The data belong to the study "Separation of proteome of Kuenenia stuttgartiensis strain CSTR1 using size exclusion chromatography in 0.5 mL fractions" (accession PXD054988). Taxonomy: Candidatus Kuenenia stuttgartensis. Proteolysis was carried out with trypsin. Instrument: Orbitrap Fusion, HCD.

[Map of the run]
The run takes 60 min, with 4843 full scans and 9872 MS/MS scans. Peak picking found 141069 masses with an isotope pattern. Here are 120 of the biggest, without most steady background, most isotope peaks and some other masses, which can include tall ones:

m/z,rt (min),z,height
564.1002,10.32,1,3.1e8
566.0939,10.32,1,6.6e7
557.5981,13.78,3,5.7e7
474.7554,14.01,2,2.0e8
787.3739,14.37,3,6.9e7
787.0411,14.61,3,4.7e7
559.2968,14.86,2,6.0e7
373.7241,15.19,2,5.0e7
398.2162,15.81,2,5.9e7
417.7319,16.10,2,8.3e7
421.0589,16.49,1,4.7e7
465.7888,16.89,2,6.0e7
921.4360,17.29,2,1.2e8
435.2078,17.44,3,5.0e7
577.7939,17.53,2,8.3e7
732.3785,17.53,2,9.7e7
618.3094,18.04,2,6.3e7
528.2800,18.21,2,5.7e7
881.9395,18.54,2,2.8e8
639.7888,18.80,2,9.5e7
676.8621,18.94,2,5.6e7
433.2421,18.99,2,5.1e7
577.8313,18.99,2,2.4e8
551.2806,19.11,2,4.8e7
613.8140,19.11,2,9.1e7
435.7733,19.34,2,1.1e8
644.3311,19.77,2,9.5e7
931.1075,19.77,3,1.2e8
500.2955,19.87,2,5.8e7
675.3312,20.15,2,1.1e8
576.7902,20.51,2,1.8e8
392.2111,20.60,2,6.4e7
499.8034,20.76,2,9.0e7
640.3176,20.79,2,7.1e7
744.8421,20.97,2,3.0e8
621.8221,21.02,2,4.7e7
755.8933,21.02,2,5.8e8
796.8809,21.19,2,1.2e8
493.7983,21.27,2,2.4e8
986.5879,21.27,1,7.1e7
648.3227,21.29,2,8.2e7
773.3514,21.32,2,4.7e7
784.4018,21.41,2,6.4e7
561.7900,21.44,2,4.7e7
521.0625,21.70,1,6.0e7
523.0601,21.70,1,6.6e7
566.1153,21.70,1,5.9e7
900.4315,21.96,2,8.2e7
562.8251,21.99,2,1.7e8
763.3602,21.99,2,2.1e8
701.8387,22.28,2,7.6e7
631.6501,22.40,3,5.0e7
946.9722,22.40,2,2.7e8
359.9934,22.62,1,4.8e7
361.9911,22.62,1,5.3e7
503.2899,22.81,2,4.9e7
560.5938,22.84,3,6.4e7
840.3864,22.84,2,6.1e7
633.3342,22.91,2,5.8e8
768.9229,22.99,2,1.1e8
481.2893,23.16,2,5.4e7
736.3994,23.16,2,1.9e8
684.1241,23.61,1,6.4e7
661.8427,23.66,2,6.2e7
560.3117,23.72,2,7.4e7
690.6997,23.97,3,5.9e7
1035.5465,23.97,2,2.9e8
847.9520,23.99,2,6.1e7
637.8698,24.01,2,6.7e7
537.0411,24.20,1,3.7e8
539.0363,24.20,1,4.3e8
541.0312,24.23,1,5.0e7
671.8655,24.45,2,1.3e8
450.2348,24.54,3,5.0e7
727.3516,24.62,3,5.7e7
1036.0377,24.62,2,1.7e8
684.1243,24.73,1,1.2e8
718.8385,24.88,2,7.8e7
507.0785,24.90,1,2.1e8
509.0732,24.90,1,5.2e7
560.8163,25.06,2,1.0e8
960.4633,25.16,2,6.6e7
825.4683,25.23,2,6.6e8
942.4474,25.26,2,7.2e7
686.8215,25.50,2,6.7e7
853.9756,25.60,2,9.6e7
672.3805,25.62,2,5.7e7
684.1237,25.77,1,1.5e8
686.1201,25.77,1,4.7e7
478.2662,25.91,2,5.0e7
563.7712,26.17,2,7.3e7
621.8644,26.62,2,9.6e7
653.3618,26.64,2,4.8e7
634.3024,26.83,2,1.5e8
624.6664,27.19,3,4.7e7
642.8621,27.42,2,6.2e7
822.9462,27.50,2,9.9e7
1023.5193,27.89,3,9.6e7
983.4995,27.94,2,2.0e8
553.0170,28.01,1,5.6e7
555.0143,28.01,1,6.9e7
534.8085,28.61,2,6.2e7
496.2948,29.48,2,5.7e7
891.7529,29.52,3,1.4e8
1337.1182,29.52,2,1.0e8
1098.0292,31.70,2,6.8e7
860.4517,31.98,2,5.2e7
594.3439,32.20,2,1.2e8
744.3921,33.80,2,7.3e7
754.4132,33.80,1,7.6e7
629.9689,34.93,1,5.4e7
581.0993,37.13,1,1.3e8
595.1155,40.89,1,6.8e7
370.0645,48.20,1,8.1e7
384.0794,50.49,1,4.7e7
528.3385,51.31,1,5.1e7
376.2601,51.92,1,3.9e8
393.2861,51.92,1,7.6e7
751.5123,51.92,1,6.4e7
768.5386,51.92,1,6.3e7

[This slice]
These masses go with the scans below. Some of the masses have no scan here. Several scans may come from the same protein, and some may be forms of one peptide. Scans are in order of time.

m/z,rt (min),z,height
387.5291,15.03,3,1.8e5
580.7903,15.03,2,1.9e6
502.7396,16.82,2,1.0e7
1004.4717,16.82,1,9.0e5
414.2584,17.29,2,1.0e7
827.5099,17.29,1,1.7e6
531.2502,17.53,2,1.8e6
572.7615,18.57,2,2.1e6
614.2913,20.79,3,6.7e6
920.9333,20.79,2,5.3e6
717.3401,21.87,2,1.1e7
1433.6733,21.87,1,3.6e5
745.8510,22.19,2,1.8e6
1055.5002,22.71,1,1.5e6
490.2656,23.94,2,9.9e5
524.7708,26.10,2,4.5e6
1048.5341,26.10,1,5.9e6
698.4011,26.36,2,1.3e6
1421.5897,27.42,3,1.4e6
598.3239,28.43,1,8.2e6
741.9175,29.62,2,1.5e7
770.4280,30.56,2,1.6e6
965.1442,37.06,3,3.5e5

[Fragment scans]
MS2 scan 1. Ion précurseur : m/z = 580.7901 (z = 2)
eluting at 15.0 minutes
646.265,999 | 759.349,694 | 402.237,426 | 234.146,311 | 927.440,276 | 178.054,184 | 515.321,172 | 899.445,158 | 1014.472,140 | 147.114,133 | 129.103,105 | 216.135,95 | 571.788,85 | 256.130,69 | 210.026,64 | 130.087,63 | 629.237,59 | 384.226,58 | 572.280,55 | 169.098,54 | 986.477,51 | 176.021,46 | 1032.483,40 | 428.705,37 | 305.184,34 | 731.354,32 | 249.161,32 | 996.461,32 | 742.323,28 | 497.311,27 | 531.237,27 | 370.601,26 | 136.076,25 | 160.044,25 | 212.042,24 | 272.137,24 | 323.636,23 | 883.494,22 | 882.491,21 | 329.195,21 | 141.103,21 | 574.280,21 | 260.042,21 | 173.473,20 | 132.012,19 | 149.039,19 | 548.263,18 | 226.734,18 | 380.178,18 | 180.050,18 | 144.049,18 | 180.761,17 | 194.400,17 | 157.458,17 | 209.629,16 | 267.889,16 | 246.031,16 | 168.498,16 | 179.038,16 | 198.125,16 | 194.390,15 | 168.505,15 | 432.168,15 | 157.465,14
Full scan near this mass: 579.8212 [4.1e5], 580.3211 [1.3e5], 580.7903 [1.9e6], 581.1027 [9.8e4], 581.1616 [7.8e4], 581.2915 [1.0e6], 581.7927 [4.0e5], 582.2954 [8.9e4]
Candidates:
#1 RDC[+57.0215]VDIPASK [99%]
From: Small ribosomal subunit protein uS8 (rpsH, Q1Q162, Kuenenia stuttgartiensis)
Fragment matches: 129.103 is y1-H2O, 130.087 is y1-NH3, 141.103 is internal-PA-CO, 147.114 is y1, 169.098 is internal-PA, 216.135 is y2-H2O, 234.146 is y2, 249.161 is y5-H2O^2, 256.130 is internal-PAS, 272.137 is b2, 305.184 is y3, 323.636 is b5^2, 380.178 is b6^2, 384.226 is y4-H2O, 402.237 is y4, 428.705 is b7^2, 432.168 is b3, 497.311 is y5-H2O, 515.321 is y5, 531.237 is b4, 571.788 is p-H2O^2, 572.280 is p-NH3^2, 629.237 is b5-NH3, 646.265 is b5, 731.354 is a6, 742.323 is b6-NH3, 759.349 is b6, 899.445 is a8, 927.440 is b8, 986.477 is a9, 996.461 is b9-H2O, 1014.472 is b9

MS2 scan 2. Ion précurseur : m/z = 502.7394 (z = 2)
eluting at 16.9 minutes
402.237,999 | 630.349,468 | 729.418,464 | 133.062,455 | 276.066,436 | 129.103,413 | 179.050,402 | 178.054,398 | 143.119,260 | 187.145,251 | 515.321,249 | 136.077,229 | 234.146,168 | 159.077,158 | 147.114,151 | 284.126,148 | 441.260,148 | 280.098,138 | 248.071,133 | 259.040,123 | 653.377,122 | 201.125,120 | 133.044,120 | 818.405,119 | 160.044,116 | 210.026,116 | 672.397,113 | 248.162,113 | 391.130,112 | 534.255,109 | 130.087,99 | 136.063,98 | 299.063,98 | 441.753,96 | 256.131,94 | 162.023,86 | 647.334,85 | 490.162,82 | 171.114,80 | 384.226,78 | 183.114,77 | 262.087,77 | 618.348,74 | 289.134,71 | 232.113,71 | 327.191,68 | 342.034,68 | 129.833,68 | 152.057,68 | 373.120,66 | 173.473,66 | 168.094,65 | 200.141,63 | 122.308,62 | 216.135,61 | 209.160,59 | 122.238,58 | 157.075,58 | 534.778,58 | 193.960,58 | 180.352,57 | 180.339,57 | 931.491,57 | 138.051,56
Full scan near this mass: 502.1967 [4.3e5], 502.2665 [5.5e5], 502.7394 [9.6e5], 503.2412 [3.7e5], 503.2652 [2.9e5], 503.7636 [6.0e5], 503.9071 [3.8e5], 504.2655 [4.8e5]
Against scan 1, this peptide measures about 156.10 Da lighter. Recurring here: that scan's y1, y2, y4 and y5. Shifted by that mass: that scan's b3 to 276.066 (b2 here), b5 to 490.162 (b4 here).
Candidates:
#1 DC[+57.0215]VDIPASK [99%]
From: Small ribosomal subunit protein uS8 (rpsH, Q1Q162, Kuenenia stuttgartiensis)
Fragment matches: 129.103 is y1-H2O, 130.087 is y1-NH3, 133.044 is C(cam) immonium, 147.114 is y1, 216.135 is y2-H2O, 234.146 is y2, 248.071 is a2, 256.131 is internal-PAS, 276.066 is b2, 384.226 is y4-H2O, 402.237 is y4, 490.162 is b4, 515.321 is y5, 630.349 is y6, 729.418 is y7

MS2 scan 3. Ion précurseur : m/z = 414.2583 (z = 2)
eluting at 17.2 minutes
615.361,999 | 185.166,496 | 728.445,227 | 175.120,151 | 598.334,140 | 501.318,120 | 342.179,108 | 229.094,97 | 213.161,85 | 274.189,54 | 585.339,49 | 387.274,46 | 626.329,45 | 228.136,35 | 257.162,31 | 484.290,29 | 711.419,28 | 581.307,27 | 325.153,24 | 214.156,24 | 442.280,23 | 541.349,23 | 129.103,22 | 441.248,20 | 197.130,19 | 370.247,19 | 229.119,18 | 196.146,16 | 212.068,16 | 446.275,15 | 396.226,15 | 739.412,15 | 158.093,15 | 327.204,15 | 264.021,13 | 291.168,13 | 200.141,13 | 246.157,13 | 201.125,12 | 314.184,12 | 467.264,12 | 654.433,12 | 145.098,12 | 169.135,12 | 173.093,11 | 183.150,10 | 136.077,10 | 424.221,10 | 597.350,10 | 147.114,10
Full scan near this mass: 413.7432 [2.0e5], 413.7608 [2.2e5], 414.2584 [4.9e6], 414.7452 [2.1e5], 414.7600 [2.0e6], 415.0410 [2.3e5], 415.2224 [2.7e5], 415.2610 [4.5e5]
Candidates:
#1 VINNLVR [99%]
From: Small ribosomal subunit protein uS8 (rpsH, Q1Q162, Kuenenia stuttgartiensis)
Fragment matches: 158.093 is y1-NH3, 175.120 is y1, 185.166 is a2, 200.141 is internal-IN-CO, 213.161 is b2, 228.136 is internal-IN, 229.094 is internal-NN, 257.162 is y2-NH3, 274.189 is y2, 327.204 is b3, 342.179 is internal-INN, 370.247 is y3-NH3, 387.274 is y3, 424.221 is b4-NH3, 441.248 is b4, 484.290 is y4-NH3, 501.318 is y4, 598.334 is y5-NH3, 615.361 is y5, 711.419 is y6-NH3, 728.445 is y6

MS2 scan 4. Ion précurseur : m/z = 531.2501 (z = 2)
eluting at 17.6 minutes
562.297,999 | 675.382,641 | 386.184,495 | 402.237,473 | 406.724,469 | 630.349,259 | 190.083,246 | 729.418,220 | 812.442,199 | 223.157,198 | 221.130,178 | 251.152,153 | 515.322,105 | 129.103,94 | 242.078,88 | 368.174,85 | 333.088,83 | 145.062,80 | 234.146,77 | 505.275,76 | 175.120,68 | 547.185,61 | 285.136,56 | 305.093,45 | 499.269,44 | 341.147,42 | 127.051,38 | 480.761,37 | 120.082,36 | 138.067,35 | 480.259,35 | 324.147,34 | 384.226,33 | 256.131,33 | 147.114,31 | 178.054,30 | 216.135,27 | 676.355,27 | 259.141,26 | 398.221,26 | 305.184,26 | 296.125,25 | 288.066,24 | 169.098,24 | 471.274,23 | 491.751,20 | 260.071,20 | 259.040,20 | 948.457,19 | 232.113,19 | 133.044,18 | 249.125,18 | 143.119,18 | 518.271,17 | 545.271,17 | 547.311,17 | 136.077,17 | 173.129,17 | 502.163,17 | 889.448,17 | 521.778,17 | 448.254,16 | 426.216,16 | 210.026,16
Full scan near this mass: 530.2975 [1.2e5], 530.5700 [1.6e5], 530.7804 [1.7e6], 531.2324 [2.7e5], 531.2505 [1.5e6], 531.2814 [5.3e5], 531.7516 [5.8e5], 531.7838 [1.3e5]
Compared with scan 2, the neutral mass is about 57.02 Da heavier. The peaks in common include scan 2's y1, y2, y4, y5, y6 and y7. Shifted by that mass: scan 2's b2 to 333.088, b4 to 547.185.
Candidates:
#1 [+57.0215]-DC[+57.0215]VDIPASK [90%]
From: Small ribosomal subunit protein uS8 (rpsH, Q1Q162, Kuenenia stuttgartiensis)
Fragment matches: 129.103 is y1-H2O, 133.044 is C(cam) immonium, 145.062 is a1, 147.114 is y1, 216.135 is y2-H2O, 234.146 is y2, 256.131 is internal-PAS, 305.093 is a2, 305.184 is y3, 333.088 is b2, 384.226 is y4-H2O, 402.237 is y4, 515.322 is y5, 547.185 is b4, 630.349 is y6, 729.418 is y7, 889.448 is y8

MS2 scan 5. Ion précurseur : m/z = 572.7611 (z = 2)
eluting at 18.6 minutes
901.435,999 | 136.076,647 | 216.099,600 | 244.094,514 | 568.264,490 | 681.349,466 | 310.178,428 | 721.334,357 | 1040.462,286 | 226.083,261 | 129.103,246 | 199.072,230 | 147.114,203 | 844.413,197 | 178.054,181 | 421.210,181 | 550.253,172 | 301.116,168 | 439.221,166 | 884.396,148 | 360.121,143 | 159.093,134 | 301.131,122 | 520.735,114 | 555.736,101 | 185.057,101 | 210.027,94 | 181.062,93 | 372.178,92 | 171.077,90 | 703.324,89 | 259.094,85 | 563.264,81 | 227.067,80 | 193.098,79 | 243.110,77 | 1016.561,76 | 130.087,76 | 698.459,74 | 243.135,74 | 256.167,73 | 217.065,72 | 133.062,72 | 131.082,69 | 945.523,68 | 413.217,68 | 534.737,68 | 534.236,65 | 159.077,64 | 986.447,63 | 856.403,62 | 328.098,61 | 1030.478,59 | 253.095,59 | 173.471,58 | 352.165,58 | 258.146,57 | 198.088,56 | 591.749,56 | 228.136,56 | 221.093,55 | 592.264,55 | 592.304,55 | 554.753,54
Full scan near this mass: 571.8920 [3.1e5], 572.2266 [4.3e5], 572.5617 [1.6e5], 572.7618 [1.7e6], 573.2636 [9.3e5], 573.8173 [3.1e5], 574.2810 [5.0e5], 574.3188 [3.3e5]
Candidates:
#1 NEGYIEEYK [99%]
From: Small ribosomal subunit protein uS8 (rpsH, Q1Q162, Kuenenia stuttgartiensis)
Fragment matches: 129.103 is y1-H2O, 130.087 is y1-NH3, 136.076 is Y immonium, 147.114 is y1, 193.098 is internal-GY-CO, 216.099 is a2, 221.093 is internal-GY, 226.083 is b2-H2O, 227.067 is b2-NH3, 243.135 is internal-IE, 244.094 is b2, 259.094 is internal-EE, 301.116 is b3, 310.178 is y2, 372.178 is internal-IEE, 421.210 is y3-H2O, 439.221 is y3, 550.253 is y4-H2O, 568.264 is y4, 681.349 is y5, 844.413 is y6, 901.435 is y7, 1030.478 is y8

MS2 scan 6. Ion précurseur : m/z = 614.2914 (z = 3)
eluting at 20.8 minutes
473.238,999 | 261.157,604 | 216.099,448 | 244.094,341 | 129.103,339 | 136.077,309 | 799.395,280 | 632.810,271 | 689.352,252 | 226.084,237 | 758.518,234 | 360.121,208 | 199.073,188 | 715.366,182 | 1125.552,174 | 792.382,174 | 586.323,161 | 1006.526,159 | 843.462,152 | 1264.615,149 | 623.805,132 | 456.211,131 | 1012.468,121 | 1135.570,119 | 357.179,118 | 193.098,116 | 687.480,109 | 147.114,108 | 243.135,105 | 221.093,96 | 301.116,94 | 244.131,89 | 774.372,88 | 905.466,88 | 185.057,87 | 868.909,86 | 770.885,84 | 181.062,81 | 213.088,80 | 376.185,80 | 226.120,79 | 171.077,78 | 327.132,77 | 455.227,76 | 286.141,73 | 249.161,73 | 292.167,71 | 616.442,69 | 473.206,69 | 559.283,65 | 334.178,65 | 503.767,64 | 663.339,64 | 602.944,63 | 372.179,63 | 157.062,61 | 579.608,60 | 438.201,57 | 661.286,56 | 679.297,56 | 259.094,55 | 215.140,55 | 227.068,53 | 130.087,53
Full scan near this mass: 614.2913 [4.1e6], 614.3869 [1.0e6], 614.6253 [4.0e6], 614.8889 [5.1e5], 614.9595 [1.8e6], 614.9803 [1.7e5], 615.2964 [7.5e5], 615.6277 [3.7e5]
Relative to scan 5, this peptide measures about 696.34 Da heavier. Shared peaks include scan 5's b2, b3 and y1. Moved by the same mass: scan 5's y2 to 1006.526 (y8 here), y3 to 1135.570 (y9 here), y4 to 1264.615 (y10 here).
Candidates:
#1 NEGYIEEYKEIPDNK [99%]
From: Small ribosomal subunit protein uS8 (rpsH, Q1Q162, Kuenenia stuttgartiensis)
Fragment matches: 129.103 is y1-H2O, 130.087 is y1-NH3, 136.077 is Y immonium, 147.114 is y1, 193.098 is internal-GY-CO, 213.088 is internal-PD, 215.140 is internal-IE-CO, 216.099 is a2, 221.093 is internal-GY, 226.084 is b2-H2O, 227.068 is b2-NH3, 243.135 is internal-IE, 244.094 is b2, 244.131 is y2-NH3, 259.094 is internal-EE, 261.157 is y2, 292.167 is internal-YK, 301.116 is b3, 327.132 is internal-PDN, 334.178 is internal-GYI, 372.179 is internal-IEE, 376.185 is y3, 455.227 is y4-H2O, 456.211 is y4-NH3, 473.238 is y4, 503.767 is y8^2, 559.283 is y9-H2O^2, 586.323 is y5, 623.805 is y10-H2O^2, 632.810 is y10^2, 689.352 is y11^2, 715.366 is y6, 770.885 is y12^2, 799.395 is y13^2, 843.462 is y7, 1006.526 is y8, 1135.570 is y9, 1264.615 is y10

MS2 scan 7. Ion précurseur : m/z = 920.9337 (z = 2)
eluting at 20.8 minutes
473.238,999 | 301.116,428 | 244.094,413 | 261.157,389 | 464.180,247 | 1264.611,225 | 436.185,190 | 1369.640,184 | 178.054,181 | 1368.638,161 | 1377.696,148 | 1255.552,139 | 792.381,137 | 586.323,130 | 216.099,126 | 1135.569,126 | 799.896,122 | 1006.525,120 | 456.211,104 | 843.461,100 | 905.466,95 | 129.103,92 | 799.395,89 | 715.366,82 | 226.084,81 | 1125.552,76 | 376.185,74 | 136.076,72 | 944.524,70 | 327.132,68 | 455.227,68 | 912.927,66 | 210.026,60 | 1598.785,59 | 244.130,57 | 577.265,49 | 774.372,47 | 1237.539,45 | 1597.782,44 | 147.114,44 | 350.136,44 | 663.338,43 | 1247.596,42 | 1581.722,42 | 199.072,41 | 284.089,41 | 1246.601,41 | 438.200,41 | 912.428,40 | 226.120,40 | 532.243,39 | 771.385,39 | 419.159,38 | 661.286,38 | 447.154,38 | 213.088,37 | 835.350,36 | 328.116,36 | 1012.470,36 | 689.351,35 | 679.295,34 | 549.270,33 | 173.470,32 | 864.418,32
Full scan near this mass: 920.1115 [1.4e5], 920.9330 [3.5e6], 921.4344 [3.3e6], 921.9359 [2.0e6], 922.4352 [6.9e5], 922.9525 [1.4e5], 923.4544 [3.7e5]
The same neutral mass as scan 6, at another charge and at about the same time. Shared peaks include scan 6's y5, y6, y7, y8, y9, y10, y11^2 and y13^2.
Candidates:
#1 NEGYIEEYKEIPDNK [99%]
From: Small ribosomal subunit protein uS8 (rpsH, Q1Q162, Kuenenia stuttgartiensis)
Fragment matches: 129.103 is y1-H2O, 136.076 is Y immonium, 147.114 is y1, 213.088 is internal-PD, 216.099 is a2, 226.084 is b2-H2O, 244.094 is b2, 244.130 is y2-NH3, 261.157 is y2, 284.089 is b3-NH3, 301.116 is b3, 327.132 is internal-PDN, 350.136 is internal-EGY, 376.185 is y3, 436.185 is a4, 447.154 is b4-NH3, 455.227 is y4-H2O, 456.211 is y4-NH3, 464.180 is b4, 473.238 is y4, 549.270 is a5, 577.265 is b5, 586.323 is y5, 689.351 is y11^2, 715.366 is y6, 799.395 is y13^2, 799.896 is y13^2 M+1, 835.350 is b7, 843.461 is y7, 912.428 is p-NH3^2, 912.927 is p-NH3^2 M+1, 1006.525 is y8, 1135.569 is y9, 1237.539 is b10-H2O, 1246.601 is y10-H2O, 1247.596 is y10-NH3, 1255.552 is b10, 1264.611 is y10, 1368.638 is b11, 1369.640 is b11 M+1, 1377.696 is y11, 1597.782 is y13, 1598.785 is y13 M+1

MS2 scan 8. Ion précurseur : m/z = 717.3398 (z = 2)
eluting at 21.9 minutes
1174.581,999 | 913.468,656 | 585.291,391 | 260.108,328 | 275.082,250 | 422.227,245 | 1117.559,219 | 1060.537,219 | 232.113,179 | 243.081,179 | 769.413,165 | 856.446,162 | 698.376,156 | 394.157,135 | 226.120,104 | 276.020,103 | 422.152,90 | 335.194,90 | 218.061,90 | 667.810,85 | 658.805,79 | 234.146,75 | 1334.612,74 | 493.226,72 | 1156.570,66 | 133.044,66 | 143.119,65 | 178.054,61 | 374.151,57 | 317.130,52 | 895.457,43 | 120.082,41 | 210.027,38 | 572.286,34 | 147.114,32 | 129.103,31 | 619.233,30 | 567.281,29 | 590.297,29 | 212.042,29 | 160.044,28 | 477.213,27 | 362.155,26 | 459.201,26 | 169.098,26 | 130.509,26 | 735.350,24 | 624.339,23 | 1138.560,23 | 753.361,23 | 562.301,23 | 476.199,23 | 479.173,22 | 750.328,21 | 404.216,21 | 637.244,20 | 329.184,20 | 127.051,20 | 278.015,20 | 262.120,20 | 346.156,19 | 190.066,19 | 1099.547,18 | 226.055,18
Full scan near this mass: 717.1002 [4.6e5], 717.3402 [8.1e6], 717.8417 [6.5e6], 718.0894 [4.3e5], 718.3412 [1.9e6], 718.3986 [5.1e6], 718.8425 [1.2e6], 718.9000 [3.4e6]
Candidates:
#1 VC[+57.0215]GGFGSAIYSTSK [99%]
From: Small ribosomal subunit protein uS8 (rpsH, Q1Q162, Kuenenia stuttgartiensis)
Fragment matches: 120.082 is F immonium, 129.103 is y1-H2O, 133.044 is C(cam) immonium, 147.114 is y1, 190.066 is internal-C[+57.0215]G-CO, 218.061 is internal-C[+57.0215]G, 232.113 is a2, 234.146 is y2, 260.108 is b2, 262.120 is internal-GGF, 275.082 is internal-C[+57.0215]GG, 317.130 is b3, 329.184 is internal-GSAI, 335.194 is y3, 346.156 is a4, 374.151 is b4, 404.216 is y4-H2O, 422.152 is internal-C[+57.0215]GGF, 422.227 is y4, 567.281 is y5-H2O, 585.291 is y5, 658.805 is y13-H2O^2, 667.810 is y13^2, 698.376 is y6, 769.413 is y7, 856.446 is y8, 895.457 is y9-H2O, 913.468 is y9, 1060.537 is y10, 1099.547 is y11-H2O, 1117.559 is y11, 1156.570 is y12-H2O, 1174.581 is y12, 1334.612 is y13

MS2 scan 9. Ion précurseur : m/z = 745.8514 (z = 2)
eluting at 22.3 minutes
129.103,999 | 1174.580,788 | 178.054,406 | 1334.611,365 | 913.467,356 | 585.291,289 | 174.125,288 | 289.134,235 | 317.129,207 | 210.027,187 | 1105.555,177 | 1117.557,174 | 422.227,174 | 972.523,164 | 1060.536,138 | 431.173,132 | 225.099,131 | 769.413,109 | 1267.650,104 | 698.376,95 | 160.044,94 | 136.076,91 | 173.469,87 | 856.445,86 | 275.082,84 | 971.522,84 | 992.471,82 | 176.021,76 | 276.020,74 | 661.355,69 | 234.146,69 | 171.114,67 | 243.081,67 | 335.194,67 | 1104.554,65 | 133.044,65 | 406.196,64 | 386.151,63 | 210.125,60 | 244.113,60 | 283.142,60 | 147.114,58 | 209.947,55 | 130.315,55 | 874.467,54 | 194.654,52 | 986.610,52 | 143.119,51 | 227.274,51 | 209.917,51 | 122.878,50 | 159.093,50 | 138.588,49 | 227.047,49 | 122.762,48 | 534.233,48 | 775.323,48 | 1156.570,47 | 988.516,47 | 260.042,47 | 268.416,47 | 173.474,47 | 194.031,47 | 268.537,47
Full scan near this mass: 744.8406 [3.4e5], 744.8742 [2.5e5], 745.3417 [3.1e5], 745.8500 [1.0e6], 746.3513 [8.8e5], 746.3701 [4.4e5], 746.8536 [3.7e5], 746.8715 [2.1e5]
Against scan 8, the neutral mass is about 57.02 Da heavier. The peaks in common include scan 8's y6, y7, y8, y9, y10, y11, y12 and y13. Shifted by that mass: scan 8's b2 to 317.129, b4 to 431.173.
Candidates:
#1 [+57.0215]-VC[+57.0215]GGFGSAIYSTSK [80%]
From: Small ribosomal subunit protein uS8 (rpsH, Q1Q162, Kuenenia stuttgartiensis), if the peptide is right
Fragment matches: 129.103 is a1, 133.044 is C(cam) immonium, 136.076 is Y immonium, 147.114 is y1, 234.146 is y2, 275.082 is internal-C[+57.0215]GG, 289.134 is a2, 317.129 is b2, 335.194 is y3, 422.227 is y4, 431.173 is b4, 585.291 is y5, 698.376 is y6, 769.413 is y7, 775.323 is b8-H2O, 856.445 is y8, 913.467 is y9, 1060.536 is y10, 1117.557 is y11, 1156.570 is y12-H2O, 1174.580 is y12, 1334.611 is y13

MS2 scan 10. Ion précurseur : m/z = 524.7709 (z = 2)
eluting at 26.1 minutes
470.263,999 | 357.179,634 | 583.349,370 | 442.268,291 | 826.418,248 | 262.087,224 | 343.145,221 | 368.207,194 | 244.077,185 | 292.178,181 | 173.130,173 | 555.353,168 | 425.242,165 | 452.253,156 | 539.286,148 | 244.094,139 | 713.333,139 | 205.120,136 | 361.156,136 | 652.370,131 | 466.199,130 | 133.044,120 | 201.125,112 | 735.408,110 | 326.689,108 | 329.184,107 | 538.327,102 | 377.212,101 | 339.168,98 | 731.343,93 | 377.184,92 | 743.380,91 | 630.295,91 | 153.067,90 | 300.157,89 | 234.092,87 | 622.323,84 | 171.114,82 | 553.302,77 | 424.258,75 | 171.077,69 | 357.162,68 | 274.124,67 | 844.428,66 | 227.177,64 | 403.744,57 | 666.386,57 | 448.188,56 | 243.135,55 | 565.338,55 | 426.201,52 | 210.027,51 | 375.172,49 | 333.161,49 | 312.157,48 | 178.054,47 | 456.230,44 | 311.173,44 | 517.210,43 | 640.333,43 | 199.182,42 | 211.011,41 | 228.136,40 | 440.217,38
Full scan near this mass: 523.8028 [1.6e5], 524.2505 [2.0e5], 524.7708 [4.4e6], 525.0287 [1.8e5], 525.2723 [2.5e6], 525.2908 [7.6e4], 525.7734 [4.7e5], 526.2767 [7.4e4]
Candidates:
#1 IGGELIC[+57.0215]TVS [99%]
From: Small ribosomal subunit protein uS8 (rpsH, Q1Q162, Kuenenia stuttgartiensis)
Fragment matches: 133.044 is C(cam) immonium, 171.114 is b2, 205.120 is y2, 228.136 is b3, 244.094 is internal-GGE, 300.157 is internal-GEL, 329.184 is a4, 339.168 is b4-H2O, 343.145 is internal-C[+57.0215]TV-H2O, 357.162 is internal-IC[+57.0215]T-H2O, 357.179 is b4, 361.156 is internal-C[+57.0215]TV, 375.172 is internal-IC[+57.0215]T, 442.268 is a5, 448.188 is y4-H2O, 452.253 is b5-H2O, 466.199 is y4, 470.263 is b5, 555.353 is a6, 565.338 is b6-H2O, 583.349 is b6, 743.380 is b7, 826.418 is b8-H2O, 844.428 is b8

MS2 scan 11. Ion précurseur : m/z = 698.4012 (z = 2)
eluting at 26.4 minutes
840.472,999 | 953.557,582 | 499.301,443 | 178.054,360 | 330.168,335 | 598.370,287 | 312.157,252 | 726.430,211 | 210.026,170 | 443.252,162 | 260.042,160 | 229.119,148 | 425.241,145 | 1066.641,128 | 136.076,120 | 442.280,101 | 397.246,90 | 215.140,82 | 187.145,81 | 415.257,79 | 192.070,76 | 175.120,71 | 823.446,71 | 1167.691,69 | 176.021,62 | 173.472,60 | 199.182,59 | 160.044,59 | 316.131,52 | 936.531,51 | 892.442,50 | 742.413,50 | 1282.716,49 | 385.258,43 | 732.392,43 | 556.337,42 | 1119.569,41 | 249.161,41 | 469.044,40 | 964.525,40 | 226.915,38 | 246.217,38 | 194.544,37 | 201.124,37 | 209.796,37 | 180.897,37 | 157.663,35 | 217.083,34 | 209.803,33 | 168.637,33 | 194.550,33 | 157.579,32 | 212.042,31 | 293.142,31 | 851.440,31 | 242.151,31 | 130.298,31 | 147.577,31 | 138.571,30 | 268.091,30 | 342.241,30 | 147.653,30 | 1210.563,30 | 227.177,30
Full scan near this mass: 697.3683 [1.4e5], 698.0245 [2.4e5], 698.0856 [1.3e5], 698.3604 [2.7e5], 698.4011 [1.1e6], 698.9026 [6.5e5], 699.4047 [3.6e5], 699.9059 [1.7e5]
Candidates:
#1 LDTLINQVGGPLR [99%]
From: DNA-directed RNA polymerase subunit omega (rpoZ, Q1Q2T3, Kuenenia stuttgartiensis)
Fragment matches: 175.120 is y1, 187.145 is internal-TL-CO, 199.182 is internal-LI-CO, 201.124 is a2, 215.140 is internal-TL, 217.083 is internal-DT, 227.177 is internal-LI, 229.119 is b2, 312.157 is b3-H2O, 330.168 is b3, 385.258 is y3, 415.257 is a4, 425.241 is b4-H2O, 442.280 is y4, 443.252 is b4, 499.301 is y5, 556.337 is b5, 598.370 is y6, 726.430 is y7, 823.446 is y8-NH3, 840.472 is y8, 953.557 is y9, 1066.641 is y10, 1167.691 is y11, 1282.716 is y12

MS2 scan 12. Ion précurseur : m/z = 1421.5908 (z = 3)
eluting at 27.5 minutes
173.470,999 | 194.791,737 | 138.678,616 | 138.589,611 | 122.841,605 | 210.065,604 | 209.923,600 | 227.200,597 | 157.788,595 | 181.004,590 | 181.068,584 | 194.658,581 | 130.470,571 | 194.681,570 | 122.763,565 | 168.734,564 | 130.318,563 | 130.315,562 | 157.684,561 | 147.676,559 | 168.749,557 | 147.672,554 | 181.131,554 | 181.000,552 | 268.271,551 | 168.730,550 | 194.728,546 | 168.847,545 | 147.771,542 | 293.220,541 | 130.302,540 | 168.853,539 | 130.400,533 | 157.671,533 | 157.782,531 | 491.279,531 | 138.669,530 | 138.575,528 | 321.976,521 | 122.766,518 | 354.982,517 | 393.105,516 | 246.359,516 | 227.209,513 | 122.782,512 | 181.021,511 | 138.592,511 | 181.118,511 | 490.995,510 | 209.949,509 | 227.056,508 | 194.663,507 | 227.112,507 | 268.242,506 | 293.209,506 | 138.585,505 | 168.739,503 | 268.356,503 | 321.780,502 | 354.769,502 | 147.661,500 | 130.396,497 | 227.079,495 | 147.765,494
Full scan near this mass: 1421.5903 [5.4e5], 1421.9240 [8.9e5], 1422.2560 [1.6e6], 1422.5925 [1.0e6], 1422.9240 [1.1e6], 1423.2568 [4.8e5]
Candidates: none found

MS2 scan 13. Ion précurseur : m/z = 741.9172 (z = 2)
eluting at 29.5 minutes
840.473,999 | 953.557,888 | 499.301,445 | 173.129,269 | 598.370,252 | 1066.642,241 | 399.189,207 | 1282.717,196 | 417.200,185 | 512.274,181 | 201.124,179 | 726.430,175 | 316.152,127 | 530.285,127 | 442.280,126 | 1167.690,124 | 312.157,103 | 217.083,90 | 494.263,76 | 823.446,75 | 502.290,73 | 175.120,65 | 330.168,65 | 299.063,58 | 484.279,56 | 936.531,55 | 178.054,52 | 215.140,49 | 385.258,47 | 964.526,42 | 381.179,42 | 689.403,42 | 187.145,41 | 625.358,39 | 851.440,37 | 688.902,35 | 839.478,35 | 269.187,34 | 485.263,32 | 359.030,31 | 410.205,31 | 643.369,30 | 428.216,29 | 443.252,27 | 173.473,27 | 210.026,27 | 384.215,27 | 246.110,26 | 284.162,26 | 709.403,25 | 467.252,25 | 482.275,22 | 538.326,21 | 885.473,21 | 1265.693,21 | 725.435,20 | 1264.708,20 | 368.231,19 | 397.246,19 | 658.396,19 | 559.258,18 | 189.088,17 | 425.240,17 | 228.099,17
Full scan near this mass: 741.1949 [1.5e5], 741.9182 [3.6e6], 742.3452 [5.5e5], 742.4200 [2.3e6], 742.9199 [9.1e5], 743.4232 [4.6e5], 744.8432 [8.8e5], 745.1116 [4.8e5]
Relative to scan 11, the neutral mass is about 87.03 Da heavier. The peaks in common include that scan's y5, y6, y7, y8, y9, y10, y11 and y12. Moved by the same mass: that scan's b2 to 316.152 (b3 here), b3 to 417.200 (b4 here), b4 to 530.285 (b5 here), b5 to 643.369 (b6 here).
Candidates:
#1 SLDTLINQVGGPLR [99%]
From: DNA-directed RNA polymerase subunit omega (rpoZ, Q1Q2T3, Kuenenia stuttgartiensis)
Fragment matches: 173.129 is a2, 175.120 is y1, 187.145 is internal-TL-CO, 189.088 is internal-DT-CO, 201.124 is b2, 215.140 is internal-TL, 217.083 is internal-DT, 312.157 is internal-LDT-H2O, 316.152 is b3, 330.168 is internal-LDT, 368.231 is y3-NH3, 385.258 is y3, 399.189 is b4-H2O, 417.200 is b4, 442.280 is y4, 443.252 is internal-LDTL, 482.275 is y5-NH3, 499.301 is y5, 502.290 is a5, 512.274 is b5-H2O, 530.285 is b5, 598.370 is y6, 625.358 is b6-H2O, 643.369 is b6, 689.403 is y13-H2O^2, 709.403 is y7-NH3, 726.430 is y7, 823.446 is y8-NH3, 840.473 is y8, 885.473 is b8, 936.531 is y9-NH3, 953.557 is y9, 1066.642 is y10, 1167.690 is y11, 1264.708 is y12-H2O, 1265.693 is y12-NH3, 1282.717 is y12

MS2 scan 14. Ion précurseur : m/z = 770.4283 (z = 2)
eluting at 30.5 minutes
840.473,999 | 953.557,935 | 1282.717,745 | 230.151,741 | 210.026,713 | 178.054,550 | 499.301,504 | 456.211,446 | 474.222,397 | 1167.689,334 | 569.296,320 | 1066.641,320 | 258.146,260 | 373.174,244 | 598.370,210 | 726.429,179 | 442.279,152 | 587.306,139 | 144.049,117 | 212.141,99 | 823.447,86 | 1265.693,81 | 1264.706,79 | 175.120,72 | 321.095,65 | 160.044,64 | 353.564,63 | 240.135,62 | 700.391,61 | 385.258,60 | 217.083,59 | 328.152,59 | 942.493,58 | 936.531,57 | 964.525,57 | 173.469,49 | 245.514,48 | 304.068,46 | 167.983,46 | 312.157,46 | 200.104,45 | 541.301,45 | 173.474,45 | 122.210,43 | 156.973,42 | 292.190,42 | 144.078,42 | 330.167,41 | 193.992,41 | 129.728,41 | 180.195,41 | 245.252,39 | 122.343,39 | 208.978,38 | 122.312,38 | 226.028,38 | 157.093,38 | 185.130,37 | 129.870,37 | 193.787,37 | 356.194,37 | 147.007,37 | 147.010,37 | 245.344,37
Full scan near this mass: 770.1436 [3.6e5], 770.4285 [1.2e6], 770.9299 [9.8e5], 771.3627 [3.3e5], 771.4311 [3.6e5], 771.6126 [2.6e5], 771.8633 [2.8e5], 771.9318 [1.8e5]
Compared with scan 13, the neutral mass is about 57.02 Da heavier. Recurring here: scan 13's y5, y6, y7, y8, y9, y10, y11 and y12. Moved by the same mass: that scan's b2 to 258.146, b3 to 373.174, b4 to 474.222, b5 to 587.306, b6 to 700.391.
Candidates:
#1 [+57.0215]-SLDTLINQVGGPLR [65%]
From: DNA-directed RNA polymerase subunit omega (rpoZ, Q1Q2T3, Kuenenia stuttgartiensis), if the peptide is right
Fragment matches: 175.120 is y1, 217.083 is internal-DT, 230.151 is a2, 240.135 is b2-H2O, 258.146 is b2, 312.157 is internal-LDT-H2O, 330.167 is internal-LDT, 356.194 is internal-INQ, 373.174 is b3, 385.258 is y3, 442.279 is y4, 456.211 is b4-H2O, 474.222 is b4, 499.301 is y5, 569.296 is b5-H2O, 587.306 is b5, 598.370 is y6, 700.391 is b6, 726.429 is y7, 823.447 is y8-NH3, 840.473 is y8, 936.531 is y9-NH3, 942.493 is b8, 953.557 is y9, 1066.641 is y10, 1167.689 is y11, 1264.706 is y12-H2O, 1265.693 is y12-NH3, 1282.717 is y12

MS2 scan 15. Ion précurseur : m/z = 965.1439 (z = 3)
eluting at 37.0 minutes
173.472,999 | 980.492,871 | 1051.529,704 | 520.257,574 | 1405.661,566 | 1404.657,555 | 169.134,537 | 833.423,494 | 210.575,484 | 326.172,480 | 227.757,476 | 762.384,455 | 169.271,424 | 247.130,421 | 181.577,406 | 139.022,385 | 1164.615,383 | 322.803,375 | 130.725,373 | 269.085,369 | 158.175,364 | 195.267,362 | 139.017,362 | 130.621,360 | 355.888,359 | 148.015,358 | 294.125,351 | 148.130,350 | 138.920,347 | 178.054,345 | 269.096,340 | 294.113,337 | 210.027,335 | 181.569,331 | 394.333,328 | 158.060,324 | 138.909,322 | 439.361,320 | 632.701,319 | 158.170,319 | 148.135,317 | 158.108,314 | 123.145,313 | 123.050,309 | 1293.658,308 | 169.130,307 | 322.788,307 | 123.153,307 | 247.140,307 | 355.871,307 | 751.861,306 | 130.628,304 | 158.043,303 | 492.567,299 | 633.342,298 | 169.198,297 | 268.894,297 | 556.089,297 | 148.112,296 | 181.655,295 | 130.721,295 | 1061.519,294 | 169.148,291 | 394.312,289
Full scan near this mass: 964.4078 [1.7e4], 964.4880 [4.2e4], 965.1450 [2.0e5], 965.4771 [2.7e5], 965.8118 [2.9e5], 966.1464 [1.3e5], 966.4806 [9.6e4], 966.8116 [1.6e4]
Candidates:
#1 KAEPYIETEIDDPVEIAFAELMQNK [90%]
From: DNA-directed RNA polymerase subunit omega (rpoZ, Q1Q2T3, Kuenenia stuttgartiensis)
Fragment matches: 326.172 is internal-PVE, 520.257 is y4, 633.342 is y5, 762.384 is y6, 833.423 is y7, 980.492 is y8, 1051.529 is y9, 1061.519 is b9, 1164.615 is y10, 1293.658 is y11, 1404.657 is b12, 1405.661 is b12 M+1

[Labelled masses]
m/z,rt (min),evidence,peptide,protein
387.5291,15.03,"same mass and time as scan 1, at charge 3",RDC[+57.0215]VDIPASK,rpsH
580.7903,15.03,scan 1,RDC[+57.0215]VDIPASK,rpsH
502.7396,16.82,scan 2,DC[+57.0215]VDIPASK,rpsH
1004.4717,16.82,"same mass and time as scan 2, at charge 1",DC[+57.0215]VDIPASK,rpsH
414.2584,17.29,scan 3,VINNLVR,rpsH
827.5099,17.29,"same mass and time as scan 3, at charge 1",VINNLVR,rpsH
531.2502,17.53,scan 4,[+57.0215]-DC[+57.0215]VDIPASK,rpsH
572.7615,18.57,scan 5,NEGYIEEYK,rpsH
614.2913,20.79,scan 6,NEGYIEEYKEIPDNK,rpsH
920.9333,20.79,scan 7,NEGYIEEYKEIPDNK,rpsH
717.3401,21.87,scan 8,VC[+57.0215]GGFGSAIYSTSK,rpsH
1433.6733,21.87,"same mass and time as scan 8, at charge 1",VC[+57.0215]GGFGSAIYSTSK,rpsH
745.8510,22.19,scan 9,[+57.0215]-VC[+57.0215]GGFGSAIYSTSK (uncertain),"rpsH, if the peptide is right"
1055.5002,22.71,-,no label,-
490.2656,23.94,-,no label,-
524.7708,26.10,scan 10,IGGELIC[+57.0215]TVS,rpsH
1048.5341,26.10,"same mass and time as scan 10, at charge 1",IGGELIC[+57.0215]TVS,rpsH
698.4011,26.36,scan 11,LDTLINQVGGPLR,rpoZ
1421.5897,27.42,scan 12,no label,-
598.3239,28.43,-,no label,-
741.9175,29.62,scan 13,SLDTLINQVGGPLR,rpoZ
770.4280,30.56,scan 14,[+57.0215]-SLDTLINQVGGPLR (uncertain),"rpoZ, if the peptide is right"
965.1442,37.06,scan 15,KAEPYIETEIDDPVEIAFAELMQNK,rpoZ

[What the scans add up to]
- Scans 1, 2, 3, 4, 5, 6, 7, 8 and 10: 7 peptides of Small ribosomal subunit protein uS8 (rpsH, Q1Q162, Kuenenia stuttgartiensis). These scans cover residues 22-31, 42-56, 73-79, 97-110 and 123-132 of its 132 residues. Scan 9 may belong here too.
- Scans 11, 13 and 15: 3 peptides of DNA-directed RNA polymerase subunit omega (rpoZ, Q1Q2T3, Kuenenia stuttgartiensis). These scans cover residues 5-18 and 33-57 of its 66 residues. Scan 14 may belong here too.